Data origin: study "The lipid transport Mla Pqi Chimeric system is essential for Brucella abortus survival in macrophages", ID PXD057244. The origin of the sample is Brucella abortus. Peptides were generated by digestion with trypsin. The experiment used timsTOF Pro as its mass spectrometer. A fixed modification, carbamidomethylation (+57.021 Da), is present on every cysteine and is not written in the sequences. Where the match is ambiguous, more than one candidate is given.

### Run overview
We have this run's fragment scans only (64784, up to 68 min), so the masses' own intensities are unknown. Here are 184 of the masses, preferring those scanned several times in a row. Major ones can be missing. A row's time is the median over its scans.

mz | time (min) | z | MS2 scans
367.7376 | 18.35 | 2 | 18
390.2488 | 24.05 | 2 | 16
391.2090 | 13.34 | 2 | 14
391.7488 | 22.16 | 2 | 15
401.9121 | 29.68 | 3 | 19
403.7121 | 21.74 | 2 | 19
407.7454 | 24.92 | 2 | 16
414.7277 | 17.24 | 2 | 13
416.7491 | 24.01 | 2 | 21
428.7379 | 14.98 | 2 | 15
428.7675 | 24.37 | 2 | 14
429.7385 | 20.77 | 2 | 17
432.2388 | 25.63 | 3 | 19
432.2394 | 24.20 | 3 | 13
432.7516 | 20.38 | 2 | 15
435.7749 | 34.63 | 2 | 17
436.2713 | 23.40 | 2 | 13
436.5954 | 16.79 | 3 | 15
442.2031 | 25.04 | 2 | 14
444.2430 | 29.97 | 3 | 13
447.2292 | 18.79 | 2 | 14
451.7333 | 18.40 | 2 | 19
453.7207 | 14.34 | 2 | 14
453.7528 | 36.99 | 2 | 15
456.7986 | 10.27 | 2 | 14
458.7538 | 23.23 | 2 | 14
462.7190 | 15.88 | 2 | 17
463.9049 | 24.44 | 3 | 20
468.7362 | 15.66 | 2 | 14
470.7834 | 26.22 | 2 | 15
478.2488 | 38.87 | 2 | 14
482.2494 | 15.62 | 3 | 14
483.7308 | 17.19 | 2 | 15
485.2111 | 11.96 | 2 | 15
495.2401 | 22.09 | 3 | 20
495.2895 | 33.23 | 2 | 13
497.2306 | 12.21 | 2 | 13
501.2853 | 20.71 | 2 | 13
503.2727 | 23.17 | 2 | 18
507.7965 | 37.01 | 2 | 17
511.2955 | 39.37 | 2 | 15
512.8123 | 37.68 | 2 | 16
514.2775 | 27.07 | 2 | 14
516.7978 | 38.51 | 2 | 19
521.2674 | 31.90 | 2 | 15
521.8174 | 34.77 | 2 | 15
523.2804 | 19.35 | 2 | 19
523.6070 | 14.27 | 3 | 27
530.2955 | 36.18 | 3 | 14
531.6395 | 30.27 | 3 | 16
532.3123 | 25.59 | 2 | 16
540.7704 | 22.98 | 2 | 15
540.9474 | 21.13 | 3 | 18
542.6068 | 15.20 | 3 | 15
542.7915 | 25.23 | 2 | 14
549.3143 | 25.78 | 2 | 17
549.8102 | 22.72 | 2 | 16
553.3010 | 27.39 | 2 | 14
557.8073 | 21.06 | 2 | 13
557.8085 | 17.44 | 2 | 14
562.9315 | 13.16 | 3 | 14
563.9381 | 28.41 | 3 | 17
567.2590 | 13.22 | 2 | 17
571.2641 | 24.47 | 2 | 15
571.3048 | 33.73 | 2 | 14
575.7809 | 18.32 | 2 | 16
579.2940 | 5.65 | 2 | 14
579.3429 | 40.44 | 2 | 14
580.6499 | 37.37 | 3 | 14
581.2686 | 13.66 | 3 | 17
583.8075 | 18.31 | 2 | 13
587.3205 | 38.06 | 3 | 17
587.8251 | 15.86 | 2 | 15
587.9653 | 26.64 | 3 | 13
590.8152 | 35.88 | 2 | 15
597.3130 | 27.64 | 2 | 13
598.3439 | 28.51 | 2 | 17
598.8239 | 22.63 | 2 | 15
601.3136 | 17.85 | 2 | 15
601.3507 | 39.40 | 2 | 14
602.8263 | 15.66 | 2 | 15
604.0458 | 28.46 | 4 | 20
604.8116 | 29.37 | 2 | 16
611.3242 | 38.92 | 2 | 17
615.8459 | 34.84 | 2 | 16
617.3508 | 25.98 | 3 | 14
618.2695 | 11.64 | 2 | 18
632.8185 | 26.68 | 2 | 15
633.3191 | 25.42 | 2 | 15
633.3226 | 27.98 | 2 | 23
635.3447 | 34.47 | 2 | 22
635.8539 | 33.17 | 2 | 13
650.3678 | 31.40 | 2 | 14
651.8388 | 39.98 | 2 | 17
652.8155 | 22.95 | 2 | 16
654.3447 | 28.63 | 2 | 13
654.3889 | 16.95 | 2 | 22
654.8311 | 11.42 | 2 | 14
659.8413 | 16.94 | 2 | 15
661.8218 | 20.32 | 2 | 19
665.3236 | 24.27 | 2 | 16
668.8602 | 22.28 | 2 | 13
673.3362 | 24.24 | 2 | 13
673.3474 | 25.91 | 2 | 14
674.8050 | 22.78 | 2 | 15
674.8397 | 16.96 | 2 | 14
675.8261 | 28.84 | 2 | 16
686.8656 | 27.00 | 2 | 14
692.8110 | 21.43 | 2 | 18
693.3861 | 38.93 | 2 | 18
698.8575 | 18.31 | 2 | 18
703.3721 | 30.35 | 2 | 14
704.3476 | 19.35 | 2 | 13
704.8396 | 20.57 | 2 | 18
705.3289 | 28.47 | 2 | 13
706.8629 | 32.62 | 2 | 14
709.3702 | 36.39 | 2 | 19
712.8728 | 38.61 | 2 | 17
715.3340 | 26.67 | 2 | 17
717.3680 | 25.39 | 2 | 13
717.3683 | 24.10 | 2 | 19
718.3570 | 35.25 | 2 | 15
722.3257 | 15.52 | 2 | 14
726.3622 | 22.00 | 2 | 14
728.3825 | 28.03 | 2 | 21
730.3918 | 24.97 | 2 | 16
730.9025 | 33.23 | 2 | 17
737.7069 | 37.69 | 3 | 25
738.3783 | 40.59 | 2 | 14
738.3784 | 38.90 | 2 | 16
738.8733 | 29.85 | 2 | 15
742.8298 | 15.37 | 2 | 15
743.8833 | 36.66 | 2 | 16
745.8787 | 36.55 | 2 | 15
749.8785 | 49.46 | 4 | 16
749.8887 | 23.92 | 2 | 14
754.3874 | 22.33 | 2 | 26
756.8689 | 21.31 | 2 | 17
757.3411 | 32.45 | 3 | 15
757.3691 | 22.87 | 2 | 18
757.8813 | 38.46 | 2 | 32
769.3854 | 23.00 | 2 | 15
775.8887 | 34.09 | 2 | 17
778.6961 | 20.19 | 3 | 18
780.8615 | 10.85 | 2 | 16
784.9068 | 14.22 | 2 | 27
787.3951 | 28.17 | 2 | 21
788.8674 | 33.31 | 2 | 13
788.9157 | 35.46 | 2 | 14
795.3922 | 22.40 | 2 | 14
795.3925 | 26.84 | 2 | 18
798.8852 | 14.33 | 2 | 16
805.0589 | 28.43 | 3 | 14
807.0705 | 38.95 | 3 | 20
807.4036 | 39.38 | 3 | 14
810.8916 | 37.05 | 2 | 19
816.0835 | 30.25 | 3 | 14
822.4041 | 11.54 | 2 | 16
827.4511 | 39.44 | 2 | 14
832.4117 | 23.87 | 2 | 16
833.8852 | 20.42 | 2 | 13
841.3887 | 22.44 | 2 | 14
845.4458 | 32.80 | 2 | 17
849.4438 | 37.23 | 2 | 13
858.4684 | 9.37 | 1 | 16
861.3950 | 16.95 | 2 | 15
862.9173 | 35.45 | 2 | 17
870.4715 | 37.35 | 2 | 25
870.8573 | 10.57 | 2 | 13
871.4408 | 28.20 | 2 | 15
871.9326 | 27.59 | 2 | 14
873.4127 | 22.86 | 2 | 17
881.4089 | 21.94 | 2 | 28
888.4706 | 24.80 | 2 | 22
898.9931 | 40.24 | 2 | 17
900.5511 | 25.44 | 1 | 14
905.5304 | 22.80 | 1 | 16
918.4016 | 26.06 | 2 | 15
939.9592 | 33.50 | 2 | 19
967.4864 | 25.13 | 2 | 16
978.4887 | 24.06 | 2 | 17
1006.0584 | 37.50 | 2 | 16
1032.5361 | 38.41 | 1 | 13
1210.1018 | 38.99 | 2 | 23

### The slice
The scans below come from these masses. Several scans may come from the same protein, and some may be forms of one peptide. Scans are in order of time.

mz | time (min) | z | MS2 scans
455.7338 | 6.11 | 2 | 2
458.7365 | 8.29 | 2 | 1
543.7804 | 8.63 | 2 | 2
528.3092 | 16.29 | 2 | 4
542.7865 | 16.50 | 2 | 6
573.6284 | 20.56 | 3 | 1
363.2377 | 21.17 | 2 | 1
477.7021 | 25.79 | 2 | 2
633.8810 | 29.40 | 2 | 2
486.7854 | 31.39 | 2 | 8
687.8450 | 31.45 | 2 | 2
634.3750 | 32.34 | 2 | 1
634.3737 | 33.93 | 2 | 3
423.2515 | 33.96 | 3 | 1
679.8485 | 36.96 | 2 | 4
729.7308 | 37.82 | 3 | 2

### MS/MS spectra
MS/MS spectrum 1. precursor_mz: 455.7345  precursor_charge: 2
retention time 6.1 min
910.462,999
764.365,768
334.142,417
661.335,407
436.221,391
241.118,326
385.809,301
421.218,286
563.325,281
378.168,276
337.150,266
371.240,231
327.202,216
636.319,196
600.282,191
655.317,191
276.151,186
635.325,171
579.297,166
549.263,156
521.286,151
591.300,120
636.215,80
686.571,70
Proposed peptides:
  TRYVDEK 85%
Protein: Urocanate hydratase (hutU, Q579F0)
Marked peaks:
910.462,999 [parent]
764.365,768 [b6]
334.142,417 [none]
661.335,407 [none]
436.221,391 [none]
241.118,326 [none]
385.809,301 [none]
421.218,286 [b3]
563.325,281 [none]
378.168,276 [internal YVD]
337.150,266 [none]
371.240,231 [none]
327.202,216 [none]
636.319,196 [none]
600.282,191 [none]
655.317,191 [none]
276.151,186 [y2]
635.325,171 [b5]
579.297,166 [none]
549.263,156 [none]
521.286,151 [none]
591.300,120 [none]
636.215,80 [none]
686.571,70 [none]

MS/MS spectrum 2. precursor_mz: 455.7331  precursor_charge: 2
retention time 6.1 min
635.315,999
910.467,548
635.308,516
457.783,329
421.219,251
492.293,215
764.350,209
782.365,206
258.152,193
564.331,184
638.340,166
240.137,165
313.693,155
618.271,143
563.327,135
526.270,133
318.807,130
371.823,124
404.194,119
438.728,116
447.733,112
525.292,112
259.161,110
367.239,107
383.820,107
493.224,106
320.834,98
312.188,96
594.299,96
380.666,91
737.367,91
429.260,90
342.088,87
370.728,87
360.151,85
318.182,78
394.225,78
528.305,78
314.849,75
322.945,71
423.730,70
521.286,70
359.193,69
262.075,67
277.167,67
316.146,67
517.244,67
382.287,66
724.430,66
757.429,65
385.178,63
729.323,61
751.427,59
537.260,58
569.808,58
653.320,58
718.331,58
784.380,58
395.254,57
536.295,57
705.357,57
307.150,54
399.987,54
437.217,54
The same precursor as scan 1 and at about the same time. Recurring here: scan 1's b3, b5 and b6.
Proposed peptides:
  TRYVDEK 80%
Protein: Urocanate hydratase (hutU, Q579F0), if the peptide is right
Marked peaks:
635.315,999 [b5]
910.467,548 [parent]
635.308,516 [y5-H2O]
457.783,329 [none]
421.219,251 [b3]
492.293,215 [none]
764.350,209 [b6]
782.365,206 [none]
258.152,193 [b2]
564.331,184 [none]
638.340,166 [none]
240.137,165 [none]
313.693,155 [none]
618.271,143 [none]
563.327,135 [none]
526.270,133 [none]
318.807,130 [none]
371.823,124 [none]
404.194,119 [b3-NH3]
438.728,116 [none]
447.733,112 [none]
525.292,112 [none]
259.161,110 [none]
367.239,107 [none]
383.820,107 [none]
493.224,106 [none]
320.834,98 [none]
312.188,96 [none]
594.299,96 [none]
380.666,91 [none]
737.367,91 [none]
429.260,90 [none]
342.088,87 [none]
370.728,87 [none]
360.151,85 [none]
318.182,78 [none]
394.225,78 [none]
528.305,78 [none]
314.849,75 [none]
322.945,71 [none]
423.730,70 [none]
521.286,70 [none]
359.193,69 [none]
262.075,67 [none]
277.167,67 [none]
316.146,67 [none]
517.244,67 [none]
382.287,66 [none]
724.430,66 [none]
757.429,65 [none]
385.178,63 [none]
729.323,61 [none]
751.427,59 [none]
537.260,58 [none]
569.808,58 [none]
653.320,58 [y5]
718.331,58 [none]
784.380,58 [none]
395.254,57 [none]
536.295,57 [none]
705.357,57 [none]
307.150,54 [none]
399.987,54 [none]
437.217,54 [none]

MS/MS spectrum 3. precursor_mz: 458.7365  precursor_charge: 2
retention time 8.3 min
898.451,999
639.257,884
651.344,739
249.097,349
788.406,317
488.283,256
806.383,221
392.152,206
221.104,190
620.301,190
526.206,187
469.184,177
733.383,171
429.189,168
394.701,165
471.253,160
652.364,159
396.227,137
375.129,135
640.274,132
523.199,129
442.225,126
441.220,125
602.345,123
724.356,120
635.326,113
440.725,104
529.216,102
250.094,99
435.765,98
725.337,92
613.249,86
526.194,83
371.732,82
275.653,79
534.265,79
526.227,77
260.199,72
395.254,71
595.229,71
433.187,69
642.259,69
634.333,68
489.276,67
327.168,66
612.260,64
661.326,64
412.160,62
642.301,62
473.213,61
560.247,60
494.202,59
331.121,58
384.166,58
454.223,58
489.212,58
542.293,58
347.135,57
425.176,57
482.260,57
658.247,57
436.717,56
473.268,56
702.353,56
Proposed peptides:
  QHYGGNLK 98%
Protein: Urocanate hydratase (hutU, Q579F0)
Marked peaks:
898.451,999 [none]
639.257,884 [b6-H2O]
651.344,739 [y6]
249.097,349 [b2-NH3]
788.406,317 [y7]
488.283,256 [y5]
806.383,221 [none]
392.152,206 [none]
221.104,190 [none]
620.301,190 [none]
526.206,187 [b5-NH3]
469.184,177 [b4-NH3]
733.383,171 [none]
429.189,168 [b3]
394.701,165 [y7++]
471.253,160 [y5-NH3]
652.364,159 [none]
396.227,137 [none]
375.129,135 [none]
640.274,132 [none]
523.199,129 [none]
442.225,126 [none]
441.220,125 [none]
602.345,123 [none]
724.356,120 [none]
635.326,113 [none]
440.725,104 [none]
529.216,102 [none]
250.094,99 [none]
435.765,98 [none]
725.337,92 [none]
613.249,86 [none]
526.194,83 [none]
371.732,82 [none]
275.653,79 [none]
534.265,79 [none]
526.227,77 [none]
260.199,72 [y2]
395.254,71 [none]
595.229,71 [none]
433.187,69 [none]
642.259,69 [none]
634.333,68 [none]
489.276,67 [none]
327.168,66 [none]
612.260,64 [none]
661.326,64 [none]
412.160,62 [b3-NH3]
642.301,62 [none]
473.213,61 [none]
560.247,60 [none]
494.202,59 [none]
331.121,58 [none]
384.166,58 [none]
454.223,58 [none]
489.212,58 [none]
542.293,58 [none]
347.135,57 [none]
425.176,57 [none]
482.260,57 [none]
658.247,57 [none]
436.717,56 [none]
473.268,56 [none]
702.353,56 [none]

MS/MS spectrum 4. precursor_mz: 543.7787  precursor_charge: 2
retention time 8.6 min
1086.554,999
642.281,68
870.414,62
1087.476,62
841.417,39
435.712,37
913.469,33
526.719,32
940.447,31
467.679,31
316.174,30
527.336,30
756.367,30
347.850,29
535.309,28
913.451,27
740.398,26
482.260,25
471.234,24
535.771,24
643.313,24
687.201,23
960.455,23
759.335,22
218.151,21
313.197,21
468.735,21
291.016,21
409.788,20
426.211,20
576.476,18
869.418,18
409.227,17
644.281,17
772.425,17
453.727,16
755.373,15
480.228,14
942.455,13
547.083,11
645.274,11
Proposed peptides:
  SPRGDELNAK 90%
Protein: Urocanate hydratase (hutU, Q579F0)
Marked peaks:
1086.554,999 [parent]
642.281,68 [b6]
870.414,62 [none]
1087.476,62 [none]
841.417,39 [a8]
435.712,37 [none]
913.469,33 [none]
526.719,32 [none]
940.447,31 [b9]
467.679,31 [none]
316.174,30 [none]
527.336,30 [none]
756.367,30 [none]
347.850,29 [none]
535.309,28 [none]
913.451,27 [none]
740.398,26 [none]
482.260,25 [none]
471.234,24 [none]
535.771,24 [none]
643.313,24 [none]
687.201,23 [none]
960.455,23 [none]
759.335,22 [none]
218.151,21 [y2]
313.197,21 [a3]
468.735,21 [none]
291.016,21 [none]
409.788,20 [none]
426.211,20 [b8-H2O++]
576.476,18 [none]
869.418,18 [b8]
409.227,17 [none]
644.281,17 [none]
772.425,17 [none]
453.727,16 [none]
755.373,15 [b7]
480.228,14 [none]
942.455,13 [none]
547.083,11 [none]
645.274,11 [none]

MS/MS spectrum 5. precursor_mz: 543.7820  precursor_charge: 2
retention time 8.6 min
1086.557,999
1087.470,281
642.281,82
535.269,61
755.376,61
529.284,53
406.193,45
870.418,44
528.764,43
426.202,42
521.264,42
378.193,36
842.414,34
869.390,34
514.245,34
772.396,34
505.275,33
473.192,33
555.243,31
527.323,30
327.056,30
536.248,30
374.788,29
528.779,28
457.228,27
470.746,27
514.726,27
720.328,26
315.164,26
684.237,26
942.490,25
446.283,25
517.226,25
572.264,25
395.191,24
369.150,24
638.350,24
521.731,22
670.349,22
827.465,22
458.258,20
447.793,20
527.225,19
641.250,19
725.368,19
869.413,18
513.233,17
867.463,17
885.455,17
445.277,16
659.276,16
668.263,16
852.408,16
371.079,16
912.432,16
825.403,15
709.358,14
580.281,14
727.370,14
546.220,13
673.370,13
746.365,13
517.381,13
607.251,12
The same precursor as scan 4 and at about the same time. Recurring here: that scan's b6, b7 and b8.
Proposed peptides:
  SPRGDELNAK 90%
Protein: Urocanate hydratase (hutU, Q579F0)
Marked peaks:
1086.557,999 [parent]
1087.470,281 [none]
642.281,82 [b6]
535.269,61 [parent-NH3++]
755.376,61 [b7]
529.284,53 [none]
406.193,45 [none]
870.418,44 [none]
528.764,43 [none]
426.202,42 [b8-H2O++]
521.264,42 [none]
378.193,36 [b7++]
842.414,34 [none]
869.390,34 [none]
514.245,34 [none]
772.396,34 [none]
505.275,33 [none]
473.192,33 [none]
555.243,31 [none]
527.323,30 [none]
327.056,30 [none]
536.248,30 [none]
374.788,29 [none]
528.779,28 [none]
457.228,27 [none]
470.746,27 [none]
514.726,27 [none]
720.328,26 [none]
315.164,26 [y3-NH3]
684.237,26 [none]
942.490,25 [none]
446.283,25 [none]
517.226,25 [none]
572.264,25 [none]
395.191,24 [none]
369.150,24 [none]
638.350,24 [none]
521.731,22 [none]
670.349,22 [none]
827.465,22 [none]
458.258,20 [none]
447.793,20 [none]
527.225,19 [none]
641.250,19 [none]
725.368,19 [none]
869.413,18 [b8]
513.233,17 [b5]
867.463,17 [none]
885.455,17 [y8-NH3]
445.277,16 [y4]
659.276,16 [none]
668.263,16 [none]
852.408,16 [none]
371.079,16 [none]
912.432,16 [none]
825.403,15 [none]
709.358,14 [none]
580.281,14 [none]
727.370,14 [a7]
546.220,13 [none]
673.370,13 [none]
746.365,13 [y7]
517.381,13 [none]
607.251,12 [none]

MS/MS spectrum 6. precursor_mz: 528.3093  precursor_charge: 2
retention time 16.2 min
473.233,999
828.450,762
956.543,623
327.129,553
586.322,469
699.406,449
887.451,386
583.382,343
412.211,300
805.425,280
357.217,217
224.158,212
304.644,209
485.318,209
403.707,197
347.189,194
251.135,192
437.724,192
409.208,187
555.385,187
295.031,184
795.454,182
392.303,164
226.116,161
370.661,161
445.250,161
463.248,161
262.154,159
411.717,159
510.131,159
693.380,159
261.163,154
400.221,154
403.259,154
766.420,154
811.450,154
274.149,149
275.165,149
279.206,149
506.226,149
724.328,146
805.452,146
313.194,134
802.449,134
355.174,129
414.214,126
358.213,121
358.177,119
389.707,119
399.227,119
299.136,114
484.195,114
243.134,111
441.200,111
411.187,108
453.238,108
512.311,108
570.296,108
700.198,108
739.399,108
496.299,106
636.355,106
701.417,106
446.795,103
Proposed peptides:
  VKELLPDNK 99%
Protein: Urocanate hydratase (hutU, Q579F0)
Marked peaks:
473.233,999 [y4]
828.450,762 [y7]
956.543,623 [y8]
327.129,553 [internal PDN]
586.322,469 [y5]
699.406,449 [y6]
887.451,386 [none]
583.382,343 [b5]
412.211,300 [none]
805.425,280 [none]
357.217,217 [b3]
224.158,212 [none]
304.644,209 [none]
485.318,209 [none]
403.707,197 [none]
347.189,194 [none]
251.135,192 [none]
437.724,192 [none]
409.208,187 [none]
555.385,187 [a5]
295.031,184 [none]
795.454,182 [b7]
392.303,164 [none]
226.116,161 [none]
370.661,161 [none]
445.250,161 [none]
463.248,161 [none]
262.154,159 [none]
411.717,159 [none]
510.131,159 [none]
693.380,159 [none]
261.163,154 [none]
400.221,154 [none]
403.259,154 [none]
766.420,154 [none]
811.450,154 [none]
274.149,149 [none]
275.165,149 [none]
279.206,149 [none]
506.226,149 [none]
724.328,146 [none]
805.452,146 [none]
313.194,134 [none]
802.449,134 [none]
355.174,129 [none]
414.214,126 [none]
358.213,121 [none]
358.177,119 [y3-H2O]
389.707,119 [none]
399.227,119 [none]
299.136,114 [none]
484.195,114 [none]
243.134,111 [none]
441.200,111 [none]
411.187,108 [none]
453.238,108 [none]
512.311,108 [none]
570.296,108 [none]
700.198,108 [none]
739.399,108 [none]
496.299,106 [none]
636.355,106 [none]
701.417,106 [none]
446.795,103 [none]

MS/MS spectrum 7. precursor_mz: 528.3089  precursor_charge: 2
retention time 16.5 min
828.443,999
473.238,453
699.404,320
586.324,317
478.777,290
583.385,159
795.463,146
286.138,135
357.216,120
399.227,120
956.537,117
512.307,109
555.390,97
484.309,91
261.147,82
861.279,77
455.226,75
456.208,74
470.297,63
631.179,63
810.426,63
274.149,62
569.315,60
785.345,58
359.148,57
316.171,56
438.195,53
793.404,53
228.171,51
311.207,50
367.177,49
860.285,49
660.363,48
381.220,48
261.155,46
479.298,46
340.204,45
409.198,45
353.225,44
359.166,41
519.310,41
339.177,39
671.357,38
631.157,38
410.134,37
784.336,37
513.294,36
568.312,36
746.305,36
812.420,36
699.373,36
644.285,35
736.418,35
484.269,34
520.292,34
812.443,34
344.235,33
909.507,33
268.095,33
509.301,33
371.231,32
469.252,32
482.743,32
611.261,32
The same precursor as scan 6 and at about the same time. Shared peaks include scan 6's b3, b5, b7, y4, y5, y6, y7 and y8.
Proposed peptides:
  VKELLPDNK 99%
Protein: Urocanate hydratase (hutU, Q579F0)
Marked peaks:
828.443,999 [y7]
473.238,453 [y4]
699.404,320 [y6]
586.324,317 [y5]
478.777,290 [y8++]
583.385,159 [b5]
795.463,146 [b7]
286.138,135 [none]
357.216,120 [b3]
399.227,120 [none]
956.537,117 [y8]
512.307,109 [none]
555.390,97 [a5]
484.309,91 [none]
261.147,82 [none]
861.279,77 [none]
455.226,75 [y4-H2O]
456.208,74 [y4-NH3]
470.297,63 [b4]
631.179,63 [none]
810.426,63 [y7-H2O]
274.149,62 [none]
569.315,60 [none]
785.345,58 [none]
359.148,57 [none]
316.171,56 [none]
438.195,53 [none]
793.404,53 [none]
228.171,51 [b2]
311.207,50 [none]
367.177,49 [none]
860.285,49 [none]
660.363,48 [none]
381.220,48 [none]
261.155,46 [y2]
479.298,46 [none]
340.204,45 [none]
409.198,45 [none]
353.225,44 [none]
359.166,41 [none]
519.310,41 [parent-H2O++]
339.177,39 [none]
671.357,38 [none]
631.157,38 [none]
410.134,37 [none]
784.336,37 [none]
513.294,36 [none]
568.312,36 [y5-H2O]
746.305,36 [none]
812.420,36 [none]
699.373,36 [none]
644.285,35 [none]
736.418,35 [none]
484.269,34 [none]
520.292,34 [none]
812.443,34 [none]
344.235,33 [none]
909.507,33 [b8]
268.095,33 [none]
509.301,33 [none]
371.231,32 [internal KEL]
469.252,32 [none]
482.743,32 [none]
611.261,32 [none]

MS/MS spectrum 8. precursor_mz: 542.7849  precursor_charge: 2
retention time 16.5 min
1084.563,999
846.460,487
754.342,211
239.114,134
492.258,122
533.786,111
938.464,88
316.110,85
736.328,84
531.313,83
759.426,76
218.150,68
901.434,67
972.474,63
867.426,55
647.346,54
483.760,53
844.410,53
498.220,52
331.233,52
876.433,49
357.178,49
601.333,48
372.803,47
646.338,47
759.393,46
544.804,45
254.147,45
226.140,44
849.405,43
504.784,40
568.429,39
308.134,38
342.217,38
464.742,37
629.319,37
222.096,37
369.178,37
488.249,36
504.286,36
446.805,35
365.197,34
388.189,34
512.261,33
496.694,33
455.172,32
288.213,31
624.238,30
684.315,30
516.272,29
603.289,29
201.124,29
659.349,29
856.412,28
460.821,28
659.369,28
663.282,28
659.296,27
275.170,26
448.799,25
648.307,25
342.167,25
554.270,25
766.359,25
Proposed peptides:
  THSLDEALAK 99%
Protein: Urocanate hydratase (hutU, Q579F0)
Marked peaks:
1084.563,999 [parent]
846.460,487 [y8]
754.342,211 [b7]
239.114,134 [b2]
492.258,122 [y9++]
533.786,111 [parent-H2O++]
938.464,88 [b9]
316.110,85 [none]
736.328,84 [b7-H2O]
531.313,83 [y5]
759.426,76 [y7]
218.150,68 [y2]
901.434,67 [none]
972.474,63 [none]
867.426,55 [b8]
647.346,54 [none]
483.760,53 [none]
844.410,53 [none]
498.220,52 [none]
331.233,52 [y3]
876.433,49 [none]
357.178,49 [none]
601.333,48 [none]
372.803,47 [none]
646.338,47 [y6]
759.393,46 [none]
544.804,45 [none]
254.147,45 [none]
226.140,44 [none]
849.405,43 [b8-H2O]
504.784,40 [none]
568.429,39 [none]
308.134,38 [b3-H2O]
342.217,38 [none]
464.742,37 [none]
629.319,37 [y6-NH3]
222.096,37 [none]
369.178,37 [none]
488.249,36 [none]
504.286,36 [none]
446.805,35 [none]
365.197,34 [none]
388.189,34 [none]
512.261,33 [none]
496.694,33 [none]
455.172,32 [none]
288.213,31 [none]
624.238,30 [none]
684.315,30 [none]
516.272,29 [none]
603.289,29 [none]
201.124,29 [y2-NH3]
659.349,29 [none]
856.412,28 [none]
460.821,28 [none]
659.369,28 [none]
663.282,28 [none]
659.296,27 [none]
275.170,26 [none]
448.799,25 [none]
648.307,25 [none]
342.167,25 [none]
554.270,25 [none]
766.359,25 [none]
Looks chimeric with: IAGDAGIEPSR/2 at m/z 543.28, with b4 357.178, y4 488.249, y5 601.333, y9 901.434, y10 972.474

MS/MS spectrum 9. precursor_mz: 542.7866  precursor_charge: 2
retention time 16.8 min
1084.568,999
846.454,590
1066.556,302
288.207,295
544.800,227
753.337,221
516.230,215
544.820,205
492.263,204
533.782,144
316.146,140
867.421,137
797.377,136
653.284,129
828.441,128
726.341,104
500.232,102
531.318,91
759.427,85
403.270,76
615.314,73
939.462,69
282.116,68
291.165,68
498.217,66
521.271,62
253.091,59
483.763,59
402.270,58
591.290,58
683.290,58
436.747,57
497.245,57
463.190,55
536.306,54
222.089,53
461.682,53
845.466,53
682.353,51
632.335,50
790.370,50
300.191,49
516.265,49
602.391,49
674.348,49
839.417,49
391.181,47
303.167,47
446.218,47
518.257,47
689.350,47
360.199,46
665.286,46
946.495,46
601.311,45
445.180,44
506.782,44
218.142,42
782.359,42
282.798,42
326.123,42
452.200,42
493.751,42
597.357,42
Same precursor as scan 8 and at about the same time. The peaks in common include scan 8's b8, y5, y7, y8 and y9++.
Proposed peptides:
  THSLDEALAK 99%
Protein: Urocanate hydratase (hutU, Q579F0)
Marked peaks:
1084.568,999 [parent]
846.454,590 [y8]
1066.556,302 [none]
288.207,295 [none]
544.800,227 [none]
753.337,221 [none]
516.230,215 [none]
544.820,205 [none]
492.263,204 [y9++]
533.782,144 [parent-H2O++]
316.146,140 [none]
867.421,137 [b8]
797.377,136 [none]
653.284,129 [none]
828.441,128 [y8-H2O]
726.341,104 [none]
500.232,102 [none]
531.318,91 [y5]
759.427,85 [y7]
403.270,76 [none]
615.314,73 [none]
939.462,69 [none]
282.116,68 [none]
291.165,68 [none]
498.217,66 [none]
521.271,62 [none]
253.091,59 [none]
483.763,59 [none]
402.270,58 [y4]
591.290,58 [none]
683.290,58 [b6]
436.747,57 [none]
497.245,57 [none]
463.190,55 [none]
536.306,54 [none]
222.089,53 [none]
461.682,53 [none]
845.466,53 [none]
682.353,51 [none]
632.335,50 [none]
790.370,50 [none]
300.191,49 [none]
516.265,49 [none]
602.391,49 [none]
674.348,49 [none]
839.417,49 [none]
391.181,47 [none]
303.167,47 [none]
446.218,47 [none]
518.257,47 [none]
689.350,47 [none]
360.199,46 [none]
665.286,46 [b6-H2O]
946.495,46 [none]
601.311,45 [none]
445.180,44 [none]
506.782,44 [none]
218.142,42 [none]
782.359,42 [none]
282.798,42 [none]
326.123,42 [none]
452.200,42 [none]
493.751,42 [none]
597.357,42 [none]

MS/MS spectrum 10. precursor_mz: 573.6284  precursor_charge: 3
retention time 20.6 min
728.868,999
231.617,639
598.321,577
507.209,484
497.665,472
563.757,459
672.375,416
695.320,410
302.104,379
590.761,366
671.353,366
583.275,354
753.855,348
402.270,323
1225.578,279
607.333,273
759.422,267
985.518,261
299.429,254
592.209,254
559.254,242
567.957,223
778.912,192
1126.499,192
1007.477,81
Proposed peptides:
  YVDEKTHSLDEALAK 90%
Protein: Urocanate hydratase (hutU, Q579F0)
Marked peaks:
728.868,999 [y13++]
231.617,639 [none]
598.321,577 [y11-NH3++]
507.209,484 [b4]
497.665,472 [none]
563.757,459 [none]
672.375,416 [none]
695.320,410 [none]
302.104,379 [none]
590.761,366 [none]
671.353,366 [y12++]
583.275,354 [none]
753.855,348 [none]
402.270,323 [y4]
1225.578,279 [none]
607.333,273 [none]
759.422,267 [y7]
985.518,261 [none]
299.429,254 [none]
592.209,254 [none]
559.254,242 [none]
567.957,223 [none]
778.912,192 [none]
1126.499,192 [none]
1007.477,81 [none]

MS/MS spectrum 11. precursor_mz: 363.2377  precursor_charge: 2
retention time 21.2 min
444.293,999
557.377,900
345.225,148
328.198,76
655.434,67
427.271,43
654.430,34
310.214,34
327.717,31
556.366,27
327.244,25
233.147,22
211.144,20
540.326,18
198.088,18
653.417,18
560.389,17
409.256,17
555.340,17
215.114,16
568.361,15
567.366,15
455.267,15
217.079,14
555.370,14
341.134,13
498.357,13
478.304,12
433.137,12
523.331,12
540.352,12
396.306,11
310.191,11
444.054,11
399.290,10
Proposed peptides:
  APIVIGR 99%
Protein: Urocanate hydratase (hutU, Q579F0)
Marked peaks:
444.293,999 [y4]
557.377,900 [y5]
345.225,148 [y3]
328.198,76 [y3-NH3]
655.434,67 [none]
427.271,43 [y4-NH3]
654.430,34 [y6]
310.214,34 [internal PIV]
327.717,31 [y6++]
556.366,27 [none]
327.244,25 [none]
233.147,22 [none]
211.144,20 [internal PI]
540.326,18 [none]
198.088,18 [none]
653.417,18 [none]
560.389,17 [none]
409.256,17 [none]
555.340,17 [none]
215.114,16 [y2-NH3]
568.361,15 [none]
567.366,15 [none]
455.267,15 [none]
217.079,14 [none]
555.370,14 [none]
341.134,13 [none]
498.357,13 [none]
478.304,12 [none]
433.137,12 [none]
523.331,12 [none]
540.352,12 [y5-NH3]
396.306,11 [none]
310.191,11 [none]
444.054,11 [none]
399.290,10 [none]

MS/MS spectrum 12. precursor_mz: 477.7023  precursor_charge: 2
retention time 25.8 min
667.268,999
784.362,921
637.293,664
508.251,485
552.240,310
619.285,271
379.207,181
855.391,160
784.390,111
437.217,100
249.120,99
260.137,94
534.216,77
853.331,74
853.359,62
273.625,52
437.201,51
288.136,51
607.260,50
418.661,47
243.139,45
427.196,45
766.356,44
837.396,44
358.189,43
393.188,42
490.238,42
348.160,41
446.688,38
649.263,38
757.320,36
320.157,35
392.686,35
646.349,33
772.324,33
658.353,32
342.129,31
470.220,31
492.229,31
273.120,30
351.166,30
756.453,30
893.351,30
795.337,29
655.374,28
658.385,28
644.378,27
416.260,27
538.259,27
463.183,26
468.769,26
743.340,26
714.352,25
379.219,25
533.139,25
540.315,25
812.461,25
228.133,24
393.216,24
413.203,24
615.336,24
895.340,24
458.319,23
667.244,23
Proposed peptides:
  TWDDFDR 98%
Protein: Urocanate hydratase (hutU, Q579F0)
Marked peaks:
667.268,999 [y5]
784.362,921 [none]
637.293,664 [none]
508.251,485 [none]
552.240,310 [y4]
619.285,271 [none]
379.207,181 [none]
855.391,160 [none]
784.390,111 [none]
437.217,100 [y3]
249.120,99 [none]
260.137,94 [a2]
534.216,77 [none]
853.331,74 [none]
853.359,62 [y6]
273.625,52 [none]
437.201,51 [none]
288.136,51 [b2]
607.260,50 [none]
418.661,47 [y6-NH3++]
243.139,45 [none]
427.196,45 [none]
766.356,44 [none]
837.396,44 [none]
358.189,43 [none]
393.188,42 [none]
490.238,42 [none]
348.160,41 [none]
446.688,38 [none]
649.263,38 [y5-H2O]
757.320,36 [none]
320.157,35 [none]
392.686,35 [none]
646.349,33 [none]
772.324,33 [none]
658.353,32 [none]
342.129,31 [none]
470.220,31 [none]
492.229,31 [none]
273.120,30 [y2-NH3]
351.166,30 [none]
756.453,30 [none]
893.351,30 [none]
795.337,29 [none]
655.374,28 [none]
658.385,28 [none]
644.378,27 [none]
416.260,27 [none]
538.259,27 [none]
463.183,26 [none]
468.769,26 [none]
743.340,26 [none]
714.352,25 [none]
379.219,25 [none]
533.139,25 [none]
540.315,25 [none]
812.461,25 [none]
228.133,24 [none]
393.216,24 [none]
413.203,24 [none]
615.336,24 [none]
895.340,24 [none]
458.319,23 [none]
667.244,23 [none]

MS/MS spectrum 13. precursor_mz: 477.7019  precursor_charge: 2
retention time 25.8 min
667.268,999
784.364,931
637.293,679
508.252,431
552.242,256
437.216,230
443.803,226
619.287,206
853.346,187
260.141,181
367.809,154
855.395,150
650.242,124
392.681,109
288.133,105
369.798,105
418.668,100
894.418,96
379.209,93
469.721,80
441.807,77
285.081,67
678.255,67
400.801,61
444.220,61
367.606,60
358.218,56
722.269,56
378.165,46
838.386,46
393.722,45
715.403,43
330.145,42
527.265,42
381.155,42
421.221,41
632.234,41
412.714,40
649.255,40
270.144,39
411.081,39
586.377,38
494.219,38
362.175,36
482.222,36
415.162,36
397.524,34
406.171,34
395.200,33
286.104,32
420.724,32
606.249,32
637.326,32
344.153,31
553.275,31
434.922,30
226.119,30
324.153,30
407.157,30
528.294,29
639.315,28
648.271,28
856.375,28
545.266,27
The same precursor as scan 12 and at about the same time. The peaks in common include that scan's b2, y3, y4, y5 and y6.
Proposed peptides:
  TWDDFDR 98%
Protein: Urocanate hydratase (hutU, Q579F0)
Marked peaks:
667.268,999 [y5]
784.364,931 [none]
637.293,679 [none]
508.252,431 [none]
552.242,256 [y4]
437.216,230 [y3]
443.803,226 [none]
619.287,206 [none]
853.346,187 [y6]
260.141,181 [a2]
367.809,154 [none]
855.395,150 [none]
650.242,124 [y5-NH3]
392.681,109 [none]
288.133,105 [b2]
369.798,105 [none]
418.668,100 [y6-NH3++]
894.418,96 [none]
379.209,93 [none]
469.721,80 [none]
441.807,77 [none]
285.081,67 [none]
678.255,67 [none]
400.801,61 [none]
444.220,61 [none]
367.606,60 [none]
358.218,56 [none]
722.269,56 [none]
378.165,46 [none]
838.386,46 [none]
393.722,45 [none]
715.403,43 [none]
330.145,42 [none]
527.265,42 [none]
381.155,42 [none]
421.221,41 [none]
632.234,41 [none]
412.714,40 [none]
649.255,40 [y5-H2O]
270.144,39 [none]
411.081,39 [none]
586.377,38 [none]
494.219,38 [none]
362.175,36 [none]
482.222,36 [none]
415.162,36 [none]
397.524,34 [none]
406.171,34 [none]
395.200,33 [none]
286.104,32 [none]
420.724,32 [none]
606.249,32 [none]
637.326,32 [none]
344.153,31 [none]
553.275,31 [none]
434.922,30 [none]
226.119,30 [none]
324.153,30 [none]
407.157,30 [none]
528.294,29 [none]
639.315,28 [none]
648.271,28 [none]
856.375,28 [none]
545.266,27 [none]

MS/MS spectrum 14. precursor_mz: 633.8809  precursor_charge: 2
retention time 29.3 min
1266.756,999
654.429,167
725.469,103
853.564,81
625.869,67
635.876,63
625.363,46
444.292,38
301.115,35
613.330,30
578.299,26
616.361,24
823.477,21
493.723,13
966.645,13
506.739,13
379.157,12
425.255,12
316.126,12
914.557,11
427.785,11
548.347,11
Proposed peptides:
  NGELKAPIVIGR 99%
Protein: Urocanate hydratase (hutU, Q579F0)
Marked peaks:
1266.756,999 [parent]
654.429,167 [y6]
725.469,103 [y7]
853.564,81 [y8]
625.869,67 [parent-NH3++ isotope]
635.876,63 [none]
625.363,46 [parent-NH3++]
444.292,38 [y4]
301.115,35 [b3]
613.330,30 [b6]
578.299,26 [none]
616.361,24 [none]
823.477,21 [none]
493.723,13 [none]
966.645,13 [y9]
506.739,13 [none]
379.157,12 [none]
425.255,12 [none]
316.126,12 [none]
914.557,11 [none]
427.785,11 [none]
548.347,11 [y10++]

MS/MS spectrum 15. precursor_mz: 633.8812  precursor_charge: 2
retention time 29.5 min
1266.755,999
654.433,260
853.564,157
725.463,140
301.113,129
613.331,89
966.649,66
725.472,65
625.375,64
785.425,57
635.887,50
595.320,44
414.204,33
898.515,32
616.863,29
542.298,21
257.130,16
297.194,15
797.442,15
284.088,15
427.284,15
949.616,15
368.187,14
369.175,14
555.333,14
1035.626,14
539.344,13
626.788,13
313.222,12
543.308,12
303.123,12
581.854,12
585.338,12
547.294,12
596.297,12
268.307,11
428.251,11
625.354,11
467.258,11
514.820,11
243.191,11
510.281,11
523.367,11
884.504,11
Same precursor as scan 14 and at about the same time. Recurring here: that scan's b3, b6, y6, y7, y8 and y9.
Proposed peptides:
  NGELKAPIVIGR 90%
Protein: Urocanate hydratase (hutU, Q579F0)
Marked peaks:
1266.755,999 [parent]
654.433,260 [y6]
853.564,157 [y8]
725.463,140 [y7]
301.113,129 [b3]
613.331,89 [b6]
966.649,66 [y9]
725.472,65 [none]
625.375,64 [parent-NH3++]
785.425,57 [none]
635.887,50 [none]
595.320,44 [b6-H2O]
414.204,33 [b4]
898.515,32 [none]
616.863,29 [none]
542.298,21 [b5]
257.130,16 [none]
297.194,15 [internal KAP]
797.442,15 [none]
284.088,15 [b3-NH3]
427.284,15 [y8++]
949.616,15 [y9-NH3]
368.187,14 [none]
369.175,14 [none]
555.333,14 [none]
1035.626,14 [b10]
539.344,13 [y10-H2O++]
626.788,13 [none]
313.222,12 [internal LKA]
543.308,12 [none]
303.123,12 [none]
581.854,12 [none]
585.338,12 [a6]
547.294,12 [none]
596.297,12 [b6-NH3]
268.307,11 [none]
428.251,11 [internal GELK]
625.354,11 [none]
467.258,11 [none]
514.820,11 [none]
243.191,11 [none]
510.281,11 [none]
523.367,11 [none]
884.504,11 [none]

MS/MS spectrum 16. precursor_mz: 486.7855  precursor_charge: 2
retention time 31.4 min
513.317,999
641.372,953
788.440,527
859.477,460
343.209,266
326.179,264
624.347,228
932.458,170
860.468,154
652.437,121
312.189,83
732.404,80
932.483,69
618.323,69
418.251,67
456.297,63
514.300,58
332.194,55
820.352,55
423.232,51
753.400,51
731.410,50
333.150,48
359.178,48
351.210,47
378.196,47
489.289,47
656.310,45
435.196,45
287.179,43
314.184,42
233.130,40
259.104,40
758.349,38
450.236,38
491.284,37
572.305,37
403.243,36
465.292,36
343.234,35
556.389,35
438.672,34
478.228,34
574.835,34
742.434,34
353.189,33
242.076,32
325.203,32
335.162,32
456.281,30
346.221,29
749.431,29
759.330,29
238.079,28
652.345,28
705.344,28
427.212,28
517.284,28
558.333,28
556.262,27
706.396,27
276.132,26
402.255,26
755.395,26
Proposed peptides:
  IAFQGLPAR 99%
Protein: Urocanate hydratase (hutU, Q579F0)
Marked peaks:
513.317,999 [y5]
641.372,953 [y6]
788.440,527 [y7]
859.477,460 [y8]
343.209,266 [y3]
326.179,264 [y3-NH3]
624.347,228 [y6-NH3]
932.458,170 [none]
860.468,154 [none]
652.437,121 [none]
312.189,83 [none]
732.404,80 [none]
932.483,69 [none]
618.323,69 [none]
418.251,67 [none]
456.297,63 [y4]
514.300,58 [none]
332.194,55 [b3]
820.352,55 [none]
423.232,51 [none]
753.400,51 [none]
731.410,50 [none]
333.150,48 [none]
359.178,48 [none]
351.210,47 [none]
378.196,47 [none]
489.289,47 [none]
656.310,45 [none]
435.196,45 [none]
287.179,43 [none]
314.184,42 [b3-H2O]
233.130,40 [none]
259.104,40 [none]
758.349,38 [none]
450.236,38 [none]
491.284,37 [none]
572.305,37 [none]
403.243,36 [none]
465.292,36 [none]
343.234,35 [none]
556.389,35 [none]
438.672,34 [none]
478.228,34 [none]
574.835,34 [none]
742.434,34 [none]
353.189,33 [none]
242.076,32 [none]
325.203,32 [none]
335.162,32 [none]
456.281,30 [none]
346.221,29 [none]
749.431,29 [none]
759.330,29 [none]
238.079,28 [none]
652.345,28 [none]
705.344,28 [none]
427.212,28 [none]
517.284,28 [b5]
558.333,28 [none]
556.262,27 [none]
706.396,27 [none]
276.132,26 [internal FQ]
402.255,26 [none]
755.395,26 [none]

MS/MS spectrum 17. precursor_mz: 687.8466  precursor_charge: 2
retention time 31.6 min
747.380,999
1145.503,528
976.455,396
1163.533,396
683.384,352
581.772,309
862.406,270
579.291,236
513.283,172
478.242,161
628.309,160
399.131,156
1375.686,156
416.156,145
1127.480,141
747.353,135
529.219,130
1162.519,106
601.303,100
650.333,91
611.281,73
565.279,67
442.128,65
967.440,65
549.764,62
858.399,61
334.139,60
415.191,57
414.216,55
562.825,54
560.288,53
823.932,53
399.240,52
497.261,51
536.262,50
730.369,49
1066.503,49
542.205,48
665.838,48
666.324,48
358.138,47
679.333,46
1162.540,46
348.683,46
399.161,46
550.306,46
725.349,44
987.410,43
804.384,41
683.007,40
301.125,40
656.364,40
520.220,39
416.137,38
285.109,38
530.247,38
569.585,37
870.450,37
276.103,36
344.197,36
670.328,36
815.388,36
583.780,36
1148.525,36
Proposed peptides:
  VLWNDPATGVM(+15.99)R 99%
Protein: Urocanate hydratase (hutU, Q579F0)
Marked peaks:
747.380,999 [y7]
1145.503,528 [y10-NH3]
976.455,396 [y9]
1163.533,396 [none]
683.384,352 [y7-CH4SO]
581.772,309 [y10++]
862.406,270 [y8]
579.291,236 [y5]
513.283,172 [b4]
478.242,161 [y4]
628.309,160 [b5]
399.131,156 [none]
1375.686,156 [none]
416.156,145 [internal WND]
1127.480,141 [none]
747.353,135 [none]
529.219,130 [none]
1162.519,106 [none]
601.303,100 [none]
650.333,91 [y6]
611.281,73 [b5-NH3]
565.279,67 [none]
442.128,65 [none]
967.440,65 [none]
549.764,62 [none]
858.399,61 [none]
334.139,60 [none]
415.191,57 [none]
414.216,55 [internal LWN]
562.825,54 [none]
560.288,53 [none]
823.932,53 [none]
399.240,52 [b3]
497.261,51 [none]
536.262,50 [none]
730.369,49 [y7-NH3]
1066.503,49 [none]
542.205,48 [none]
665.838,48 [none]
666.324,48 [none]
358.138,47 [none]
679.333,46 [parent-NH3++]
1162.540,46 [y10]
348.683,46 [none]
399.161,46 [none]
550.306,46 [none]
725.349,44 [b6]
987.410,43 [none]
804.384,41 [none]
683.007,40 [none]
301.125,40 [none]
656.364,40 [none]
520.220,39 [none]
416.137,38 [none]
285.109,38 [none]
530.247,38 [none]
569.585,37 [none]
870.450,37 [none]
276.103,36 [none]
344.197,36 [none]
670.328,36 [none]
815.388,36 [none]
583.780,36 [none]
1148.525,36 [none]

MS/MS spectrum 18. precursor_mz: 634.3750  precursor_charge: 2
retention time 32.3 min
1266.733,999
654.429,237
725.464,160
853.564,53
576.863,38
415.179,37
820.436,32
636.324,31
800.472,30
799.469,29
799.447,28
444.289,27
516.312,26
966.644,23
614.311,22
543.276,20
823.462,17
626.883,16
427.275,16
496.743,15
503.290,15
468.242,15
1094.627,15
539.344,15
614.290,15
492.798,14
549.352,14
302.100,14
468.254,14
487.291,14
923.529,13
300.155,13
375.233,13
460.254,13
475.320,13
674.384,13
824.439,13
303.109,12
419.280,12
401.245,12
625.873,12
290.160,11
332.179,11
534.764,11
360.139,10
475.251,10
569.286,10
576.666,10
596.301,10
Against scan 15, the neutral mass is about 0.99 Da heavier. Shared peaks include that scan's y6, y7, y8 and y9. Shifted by that mass: scan 15's b3 to 302.100, b5 to 543.276, b6 to 614.311.
Proposed peptides:
  N(+0.98)GELKAPIVIGR 98%
Protein: Urocanate hydratase (hutU, Q579F0)
Marked peaks:
1266.733,999 [none]
654.429,237 [y6]
725.464,160 [y7]
853.564,53 [y8]
576.863,38 [y11++]
415.179,37 [b4]
820.436,32 [none]
636.324,31 [none]
800.472,30 [none]
799.469,29 [none]
799.447,28 [none]
444.289,27 [y4]
516.312,26 [none]
966.644,23 [y9]
614.311,22 [b6]
543.276,20 [b5]
823.462,17 [none]
626.883,16 [none]
427.275,16 [y4-NH3]
496.743,15 [none]
503.290,15 [none]
468.242,15 [none]
1094.627,15 [none]
539.344,15 [y10-H2O++]
614.290,15 [none]
492.798,14 [none]
549.352,14 [none]
302.100,14 [b3]
468.254,14 [none]
487.291,14 [none]
923.529,13 [b9]
300.155,13 [internal GEL]
375.233,13 [none]
460.254,13 [none]
475.320,13 [y9-NH3++]
674.384,13 [none]
824.439,13 [b8]
303.109,12 [none]
419.280,12 [none]
401.245,12 [none]
625.873,12 [none]
290.160,11 [none]
332.179,11 [none]
534.764,11 [none]
360.139,10 [none]
475.251,10 [none]
569.286,10 [none]
576.666,10 [none]
596.301,10 [b6-H2O]

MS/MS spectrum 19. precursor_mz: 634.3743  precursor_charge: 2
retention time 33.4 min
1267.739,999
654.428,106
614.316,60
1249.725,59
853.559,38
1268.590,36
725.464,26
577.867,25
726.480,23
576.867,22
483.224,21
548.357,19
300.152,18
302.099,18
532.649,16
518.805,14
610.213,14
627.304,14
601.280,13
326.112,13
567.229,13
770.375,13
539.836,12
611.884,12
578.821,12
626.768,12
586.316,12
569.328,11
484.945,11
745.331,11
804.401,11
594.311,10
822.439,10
Same precursor as scan 18. Shared peaks include that scan's b3, b6, y6, y7, y8 and y11++.
Proposed peptides:
  N(+0.98)GELKAPIVIGR 98%
Protein: Urocanate hydratase (hutU, Q579F0)
Marked peaks:
1267.739,999 [parent]
654.428,106 [y6]
614.316,60 [b6]
1249.725,59 [none]
853.559,38 [y8]
1268.590,36 [none]
725.464,26 [y7]
577.867,25 [none]
726.480,23 [none]
576.867,22 [y11++]
483.224,21 [none]
548.357,19 [y10++]
300.152,18 [none]
302.099,18 [b3]
532.649,16 [none]
518.805,14 [b10++]
610.213,14 [none]
627.304,14 [none]
601.280,13 [none]
326.112,13 [none]
567.229,13 [none]
770.375,13 [none]
539.836,12 [y10-NH3++]
611.884,12 [none]
578.821,12 [none]
626.768,12 [none]
586.316,12 [a6]
569.328,11 [none]
484.945,11 [none]
745.331,11 [none]
804.401,11 [none]
594.311,10 [none]
822.439,10 [none]

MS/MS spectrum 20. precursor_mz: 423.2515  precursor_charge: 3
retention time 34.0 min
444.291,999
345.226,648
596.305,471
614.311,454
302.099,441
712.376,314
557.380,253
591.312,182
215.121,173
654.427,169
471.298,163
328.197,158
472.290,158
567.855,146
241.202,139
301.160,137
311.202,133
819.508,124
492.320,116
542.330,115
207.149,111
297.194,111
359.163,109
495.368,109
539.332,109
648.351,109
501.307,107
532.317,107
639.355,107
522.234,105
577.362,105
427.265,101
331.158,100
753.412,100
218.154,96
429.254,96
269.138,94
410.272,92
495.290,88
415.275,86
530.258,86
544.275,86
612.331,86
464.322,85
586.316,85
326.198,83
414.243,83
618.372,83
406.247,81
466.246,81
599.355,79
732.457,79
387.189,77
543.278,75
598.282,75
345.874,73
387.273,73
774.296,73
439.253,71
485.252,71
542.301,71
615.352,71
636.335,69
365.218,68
Same neutral mass as scan 19, at another charge. Shared peaks include that scan's b3, b6 and y6.
Proposed peptides:
  N(+0.98)GELKAPIVIGR 98%
Protein: Urocanate hydratase (hutU, Q579F0)
Marked peaks:
444.291,999 [y4]
345.226,648 [y3]
596.305,471 [b6-H2O]
614.311,454 [b6]
302.099,441 [b3]
712.376,314 [none]
557.380,253 [y5]
591.312,182 [none]
215.121,173 [none]
654.427,169 [y6]
471.298,163 [none]
328.197,158 [y3-NH3]
472.290,158 [none]
567.855,146 [y11-H2O++]
241.202,139 [none]
301.160,137 [none]
311.202,133 [none]
819.508,124 [none]
492.320,116 [none]
542.330,115 [none]
207.149,111 [none]
297.194,111 [internal KAP]
359.163,109 [none]
495.368,109 [none]
539.332,109 [y10-H2O++]
648.351,109 [none]
501.307,107 [none]
532.317,107 [none]
639.355,107 [none]
522.234,105 [none]
577.362,105 [none]
427.265,101 [y4-NH3]
331.158,100 [none]
753.412,100 [none]
218.154,96 [none]
429.254,96 [none]
269.138,94 [none]
410.272,92 [none]
495.290,88 [none]
415.275,86 [none]
530.258,86 [none]
544.275,86 [none]
612.331,86 [none]
464.322,85 [none]
586.316,85 [none]
326.198,83 [none]
414.243,83 [none]
618.372,83 [none]
406.247,81 [none]
466.246,81 [none]
599.355,79 [none]
732.457,79 [none]
387.189,77 [none]
543.278,75 [b5]
598.282,75 [none]
345.874,73 [none]
387.273,73 [none]
774.296,73 [none]
439.253,71 [none]
485.252,71 [none]
542.301,71 [none]
615.352,71 [none]
636.335,69 [none]
365.218,68 [none]

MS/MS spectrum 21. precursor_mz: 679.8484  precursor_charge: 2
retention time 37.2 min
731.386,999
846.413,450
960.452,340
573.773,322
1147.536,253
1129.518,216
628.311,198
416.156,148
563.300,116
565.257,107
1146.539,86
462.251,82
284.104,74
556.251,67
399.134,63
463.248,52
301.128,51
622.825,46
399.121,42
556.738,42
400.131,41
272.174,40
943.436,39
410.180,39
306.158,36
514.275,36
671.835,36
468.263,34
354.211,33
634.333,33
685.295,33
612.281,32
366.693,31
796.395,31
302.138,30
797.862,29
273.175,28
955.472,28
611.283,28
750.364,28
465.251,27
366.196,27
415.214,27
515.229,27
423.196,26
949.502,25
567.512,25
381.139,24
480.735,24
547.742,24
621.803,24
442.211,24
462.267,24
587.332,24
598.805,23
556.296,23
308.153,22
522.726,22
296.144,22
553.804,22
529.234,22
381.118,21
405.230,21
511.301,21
Compared with scan 17, this peptide measures about 16.00 Da lighter. The peaks in common include scan 17's b5. Moved by the same mass: scan 17's y4 to 462.251, y5 to 563.300, y6 to 634.333, y7 to 731.386, y8 to 846.413.
Proposed peptides:
  VLWNDPATGVMR 99%
Protein: Urocanate hydratase (hutU, Q579F0)
Marked peaks:
731.386,999 [y7]
846.413,450 [y8]
960.452,340 [y9]
573.773,322 [y10++]
1147.536,253 [none]
1129.518,216 [y10-NH3]
628.311,198 [b5]
416.156,148 [internal WND]
563.300,116 [y5]
565.257,107 [y10-NH3++]
1146.539,86 [y10]
462.251,82 [y4]
284.104,74 [none]
556.251,67 [none]
399.134,63 [none]
463.248,52 [none]
301.128,51 [internal WN]
622.825,46 [none]
399.121,42 [none]
556.738,42 [none]
400.131,41 [none]
272.174,40 [none]
943.436,39 [y9-NH3]
410.180,39 [none]
306.158,36 [y2]
514.275,36 [none]
671.835,36 [none]
468.263,34 [none]
354.211,33 [none]
634.333,33 [y6]
685.295,33 [none]
612.281,32 [none]
366.693,31 [none]
796.395,31 [b7]
302.138,30 [none]
797.862,29 [none]
273.175,28 [none]
955.472,28 [none]
611.283,28 [b5-NH3]
750.364,28 [none]
465.251,27 [none]
366.196,27 [y7++]
415.214,27 [none]
515.229,27 [none]
423.196,26 [none]
949.502,25 [none]
567.512,25 [none]
381.139,24 [none]
480.735,24 [y9++]
547.742,24 [none]
621.803,24 [y11-NH3++]
442.211,24 [none]
462.267,24 [none]
587.332,24 [none]
598.805,23 [none]
556.296,23 [none]
308.153,22 [none]
522.726,22 [none]
296.144,22 [none]
553.804,22 [none]
529.234,22 [none]
381.118,21 [none]
405.230,21 [y3]
511.301,21 [none]

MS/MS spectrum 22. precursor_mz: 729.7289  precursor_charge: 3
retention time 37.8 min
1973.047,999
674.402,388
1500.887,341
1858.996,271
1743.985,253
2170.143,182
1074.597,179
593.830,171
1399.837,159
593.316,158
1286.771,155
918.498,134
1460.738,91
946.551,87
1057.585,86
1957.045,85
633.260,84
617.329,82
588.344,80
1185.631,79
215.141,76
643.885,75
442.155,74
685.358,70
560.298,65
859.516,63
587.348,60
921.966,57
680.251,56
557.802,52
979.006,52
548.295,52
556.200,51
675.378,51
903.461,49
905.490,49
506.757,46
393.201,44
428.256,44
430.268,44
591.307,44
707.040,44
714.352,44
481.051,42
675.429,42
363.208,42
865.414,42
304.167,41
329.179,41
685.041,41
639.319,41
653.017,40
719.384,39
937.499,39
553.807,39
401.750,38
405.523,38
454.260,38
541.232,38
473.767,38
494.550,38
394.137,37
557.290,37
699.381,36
Proposed peptides:
  TLNDNETLLVQSGKPVGVFR 99%
Protein: Urocanate hydratase (hutU, Q579F0)
Marked peaks:
1973.047,999 [y18]
674.402,388 [y6]
1500.887,341 [y14]
1858.996,271 [y17]
1743.985,253 [y16]
2170.143,182 [none]
1074.597,179 [y10]
593.830,171 [none]
1399.837,159 [y13]
593.316,158 [none]
1286.771,155 [y12]
918.498,134 [none]
1460.738,91 [none]
946.551,87 [y9]
1057.585,86 [y10-NH3]
1957.045,85 [none]
633.260,84 [none]
617.329,82 [none]
588.344,80 [none]
1185.631,79 [none]
215.141,76 [b2]
643.885,75 [y12++]
442.155,74 [none]
685.358,70 [none]
560.298,65 [none]
859.516,63 [y8]
587.348,60 [y11++]
921.966,57 [none]
680.251,56 [none]
557.802,52 [none]
979.006,52 [none]
548.295,52 [none]
556.200,51 [none]
675.378,51 [none]
903.461,49 [none]
905.490,49 [none]
506.757,46 [none]
393.201,44 [none]
428.256,44 [none]
430.268,44 [y8++]
591.307,44 [none]
707.040,44 [none]
714.352,44 [none]
481.051,42 [none]
675.429,42 [none]
363.208,42 [none]
865.414,42 [none]
304.167,41 [internal GVF]
329.179,41 [b3]
685.041,41 [none]
639.319,41 [none]
653.017,40 [none]
719.384,39 [none]
937.499,39 [none]
553.807,39 [none]
401.750,38 [y7++]
405.523,38 [none]
454.260,38 [none]
541.232,38 [b5-NH3]
473.767,38 [none]
494.550,38 [none]
394.137,37 [none]
557.290,37 [none]
699.381,36 [none]

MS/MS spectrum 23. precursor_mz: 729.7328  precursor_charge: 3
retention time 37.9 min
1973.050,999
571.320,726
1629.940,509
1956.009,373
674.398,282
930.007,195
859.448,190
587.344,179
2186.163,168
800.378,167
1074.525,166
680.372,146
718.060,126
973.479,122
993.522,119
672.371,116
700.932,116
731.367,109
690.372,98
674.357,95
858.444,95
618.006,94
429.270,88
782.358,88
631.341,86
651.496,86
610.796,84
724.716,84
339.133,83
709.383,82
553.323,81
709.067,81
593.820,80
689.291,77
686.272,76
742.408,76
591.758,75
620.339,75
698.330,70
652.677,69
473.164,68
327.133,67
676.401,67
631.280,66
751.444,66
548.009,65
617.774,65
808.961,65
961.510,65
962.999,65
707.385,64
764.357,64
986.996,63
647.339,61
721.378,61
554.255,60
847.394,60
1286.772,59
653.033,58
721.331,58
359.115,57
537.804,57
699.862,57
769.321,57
Same precursor as scan 22 and at about the same time. The peaks in common include scan 22's y6, y11++, y12 and y18.
Proposed peptides:
  TLNDNETLLVQSGKPVGVFR 90%
Protein: Urocanate hydratase (hutU, Q579F0)
Marked peaks:
1973.050,999 [y18]
571.320,726 [none]
1629.940,509 [y15]
1956.009,373 [y18-NH3]
674.398,282 [y6]
930.007,195 [y17++]
859.448,190 [none]
587.344,179 [y11++]
2186.163,168 [none]
800.378,167 [none]
1074.525,166 [none]
680.372,146 [none]
718.060,126 [none]
973.479,122 [none]
993.522,119 [none]
672.371,116 [none]
700.932,116 [none]
731.367,109 [none]
690.372,98 [none]
674.357,95 [none]
858.444,95 [none]
618.006,94 [none]
429.270,88 [none]
782.358,88 [none]
631.341,86 [none]
651.496,86 [none]
610.796,84 [none]
724.716,84 [none]
339.133,83 [none]
709.383,82 [none]
553.323,81 [none]
709.067,81 [none]
593.820,80 [none]
689.291,77 [none]
686.272,76 [none]
742.408,76 [none]
591.758,75 [none]
620.339,75 [y17+++]
698.330,70 [none]
652.677,69 [none]
473.164,68 [internal NDNE]
327.133,67 [none]
676.401,67 [none]
631.280,66 [none]
751.444,66 [none]
548.009,65 [none]
617.774,65 [none]
808.961,65 [none]
961.510,65 [none]
962.999,65 [none]
707.385,64 [none]
764.357,64 [none]
986.996,63 [none]
647.339,61 [none]
721.378,61 [none]
554.255,60 [none]
847.394,60 [none]
1286.772,59 [y12]
653.033,58 [none]
721.331,58 [none]
359.115,57 [none]
537.804,57 [y10++]
699.862,57 [none]
769.321,57 [none]
Looks chimeric with: GYYTDWTPLEGR/2 at m/z 729.34, with y5 571.320, y6 672.371, y7 858.444, y8 973.479, y9 1074.525

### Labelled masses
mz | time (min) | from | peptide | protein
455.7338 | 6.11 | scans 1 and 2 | TRYVDEK | hutU
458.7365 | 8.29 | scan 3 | QHYGGNLK | hutU
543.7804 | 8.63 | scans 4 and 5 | SPRGDELNAK | hutU
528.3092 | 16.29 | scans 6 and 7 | VKELLPDNK | hutU
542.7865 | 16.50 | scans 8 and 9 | THSLDEALAK | hutU
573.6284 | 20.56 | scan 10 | YVDEKTHSLDEALAK | hutU
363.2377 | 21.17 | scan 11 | APIVIGR | hutU
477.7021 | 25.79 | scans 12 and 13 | TWDDFDR | hutU
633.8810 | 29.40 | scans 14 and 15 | NGELKAPIVIGR | hutU
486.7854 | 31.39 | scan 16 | IAFQGLPAR | hutU
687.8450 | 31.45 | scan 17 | VLWNDPATGVM(+15.99)R | hutU
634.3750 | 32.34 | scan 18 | N(+0.98)GELKAPIVIGR | hutU
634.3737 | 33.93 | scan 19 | N(+0.98)GELKAPIVIGR | hutU
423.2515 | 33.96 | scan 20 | N(+0.98)GELKAPIVIGR | hutU
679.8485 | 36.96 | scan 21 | VLWNDPATGVMR | hutU
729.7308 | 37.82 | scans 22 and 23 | TLNDNETLLVQSGKPVGVFR | hutU

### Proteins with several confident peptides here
- Scans 1, 3, 4, 5, 6, 7, 8, 9, 10, 11, 12, 13, 14, 15, 16, 17, 18, 19, 20, 21, 22 and 23: 12 peptides of Urocanate hydratase (hutU, Q579F0). These scans cover residues 13-22, 60-66, 73-92, 158-165, 208-224, 379-387, 400-408, 430-441 and 520-531 of its 557 residues. Scan 2 may belong here too.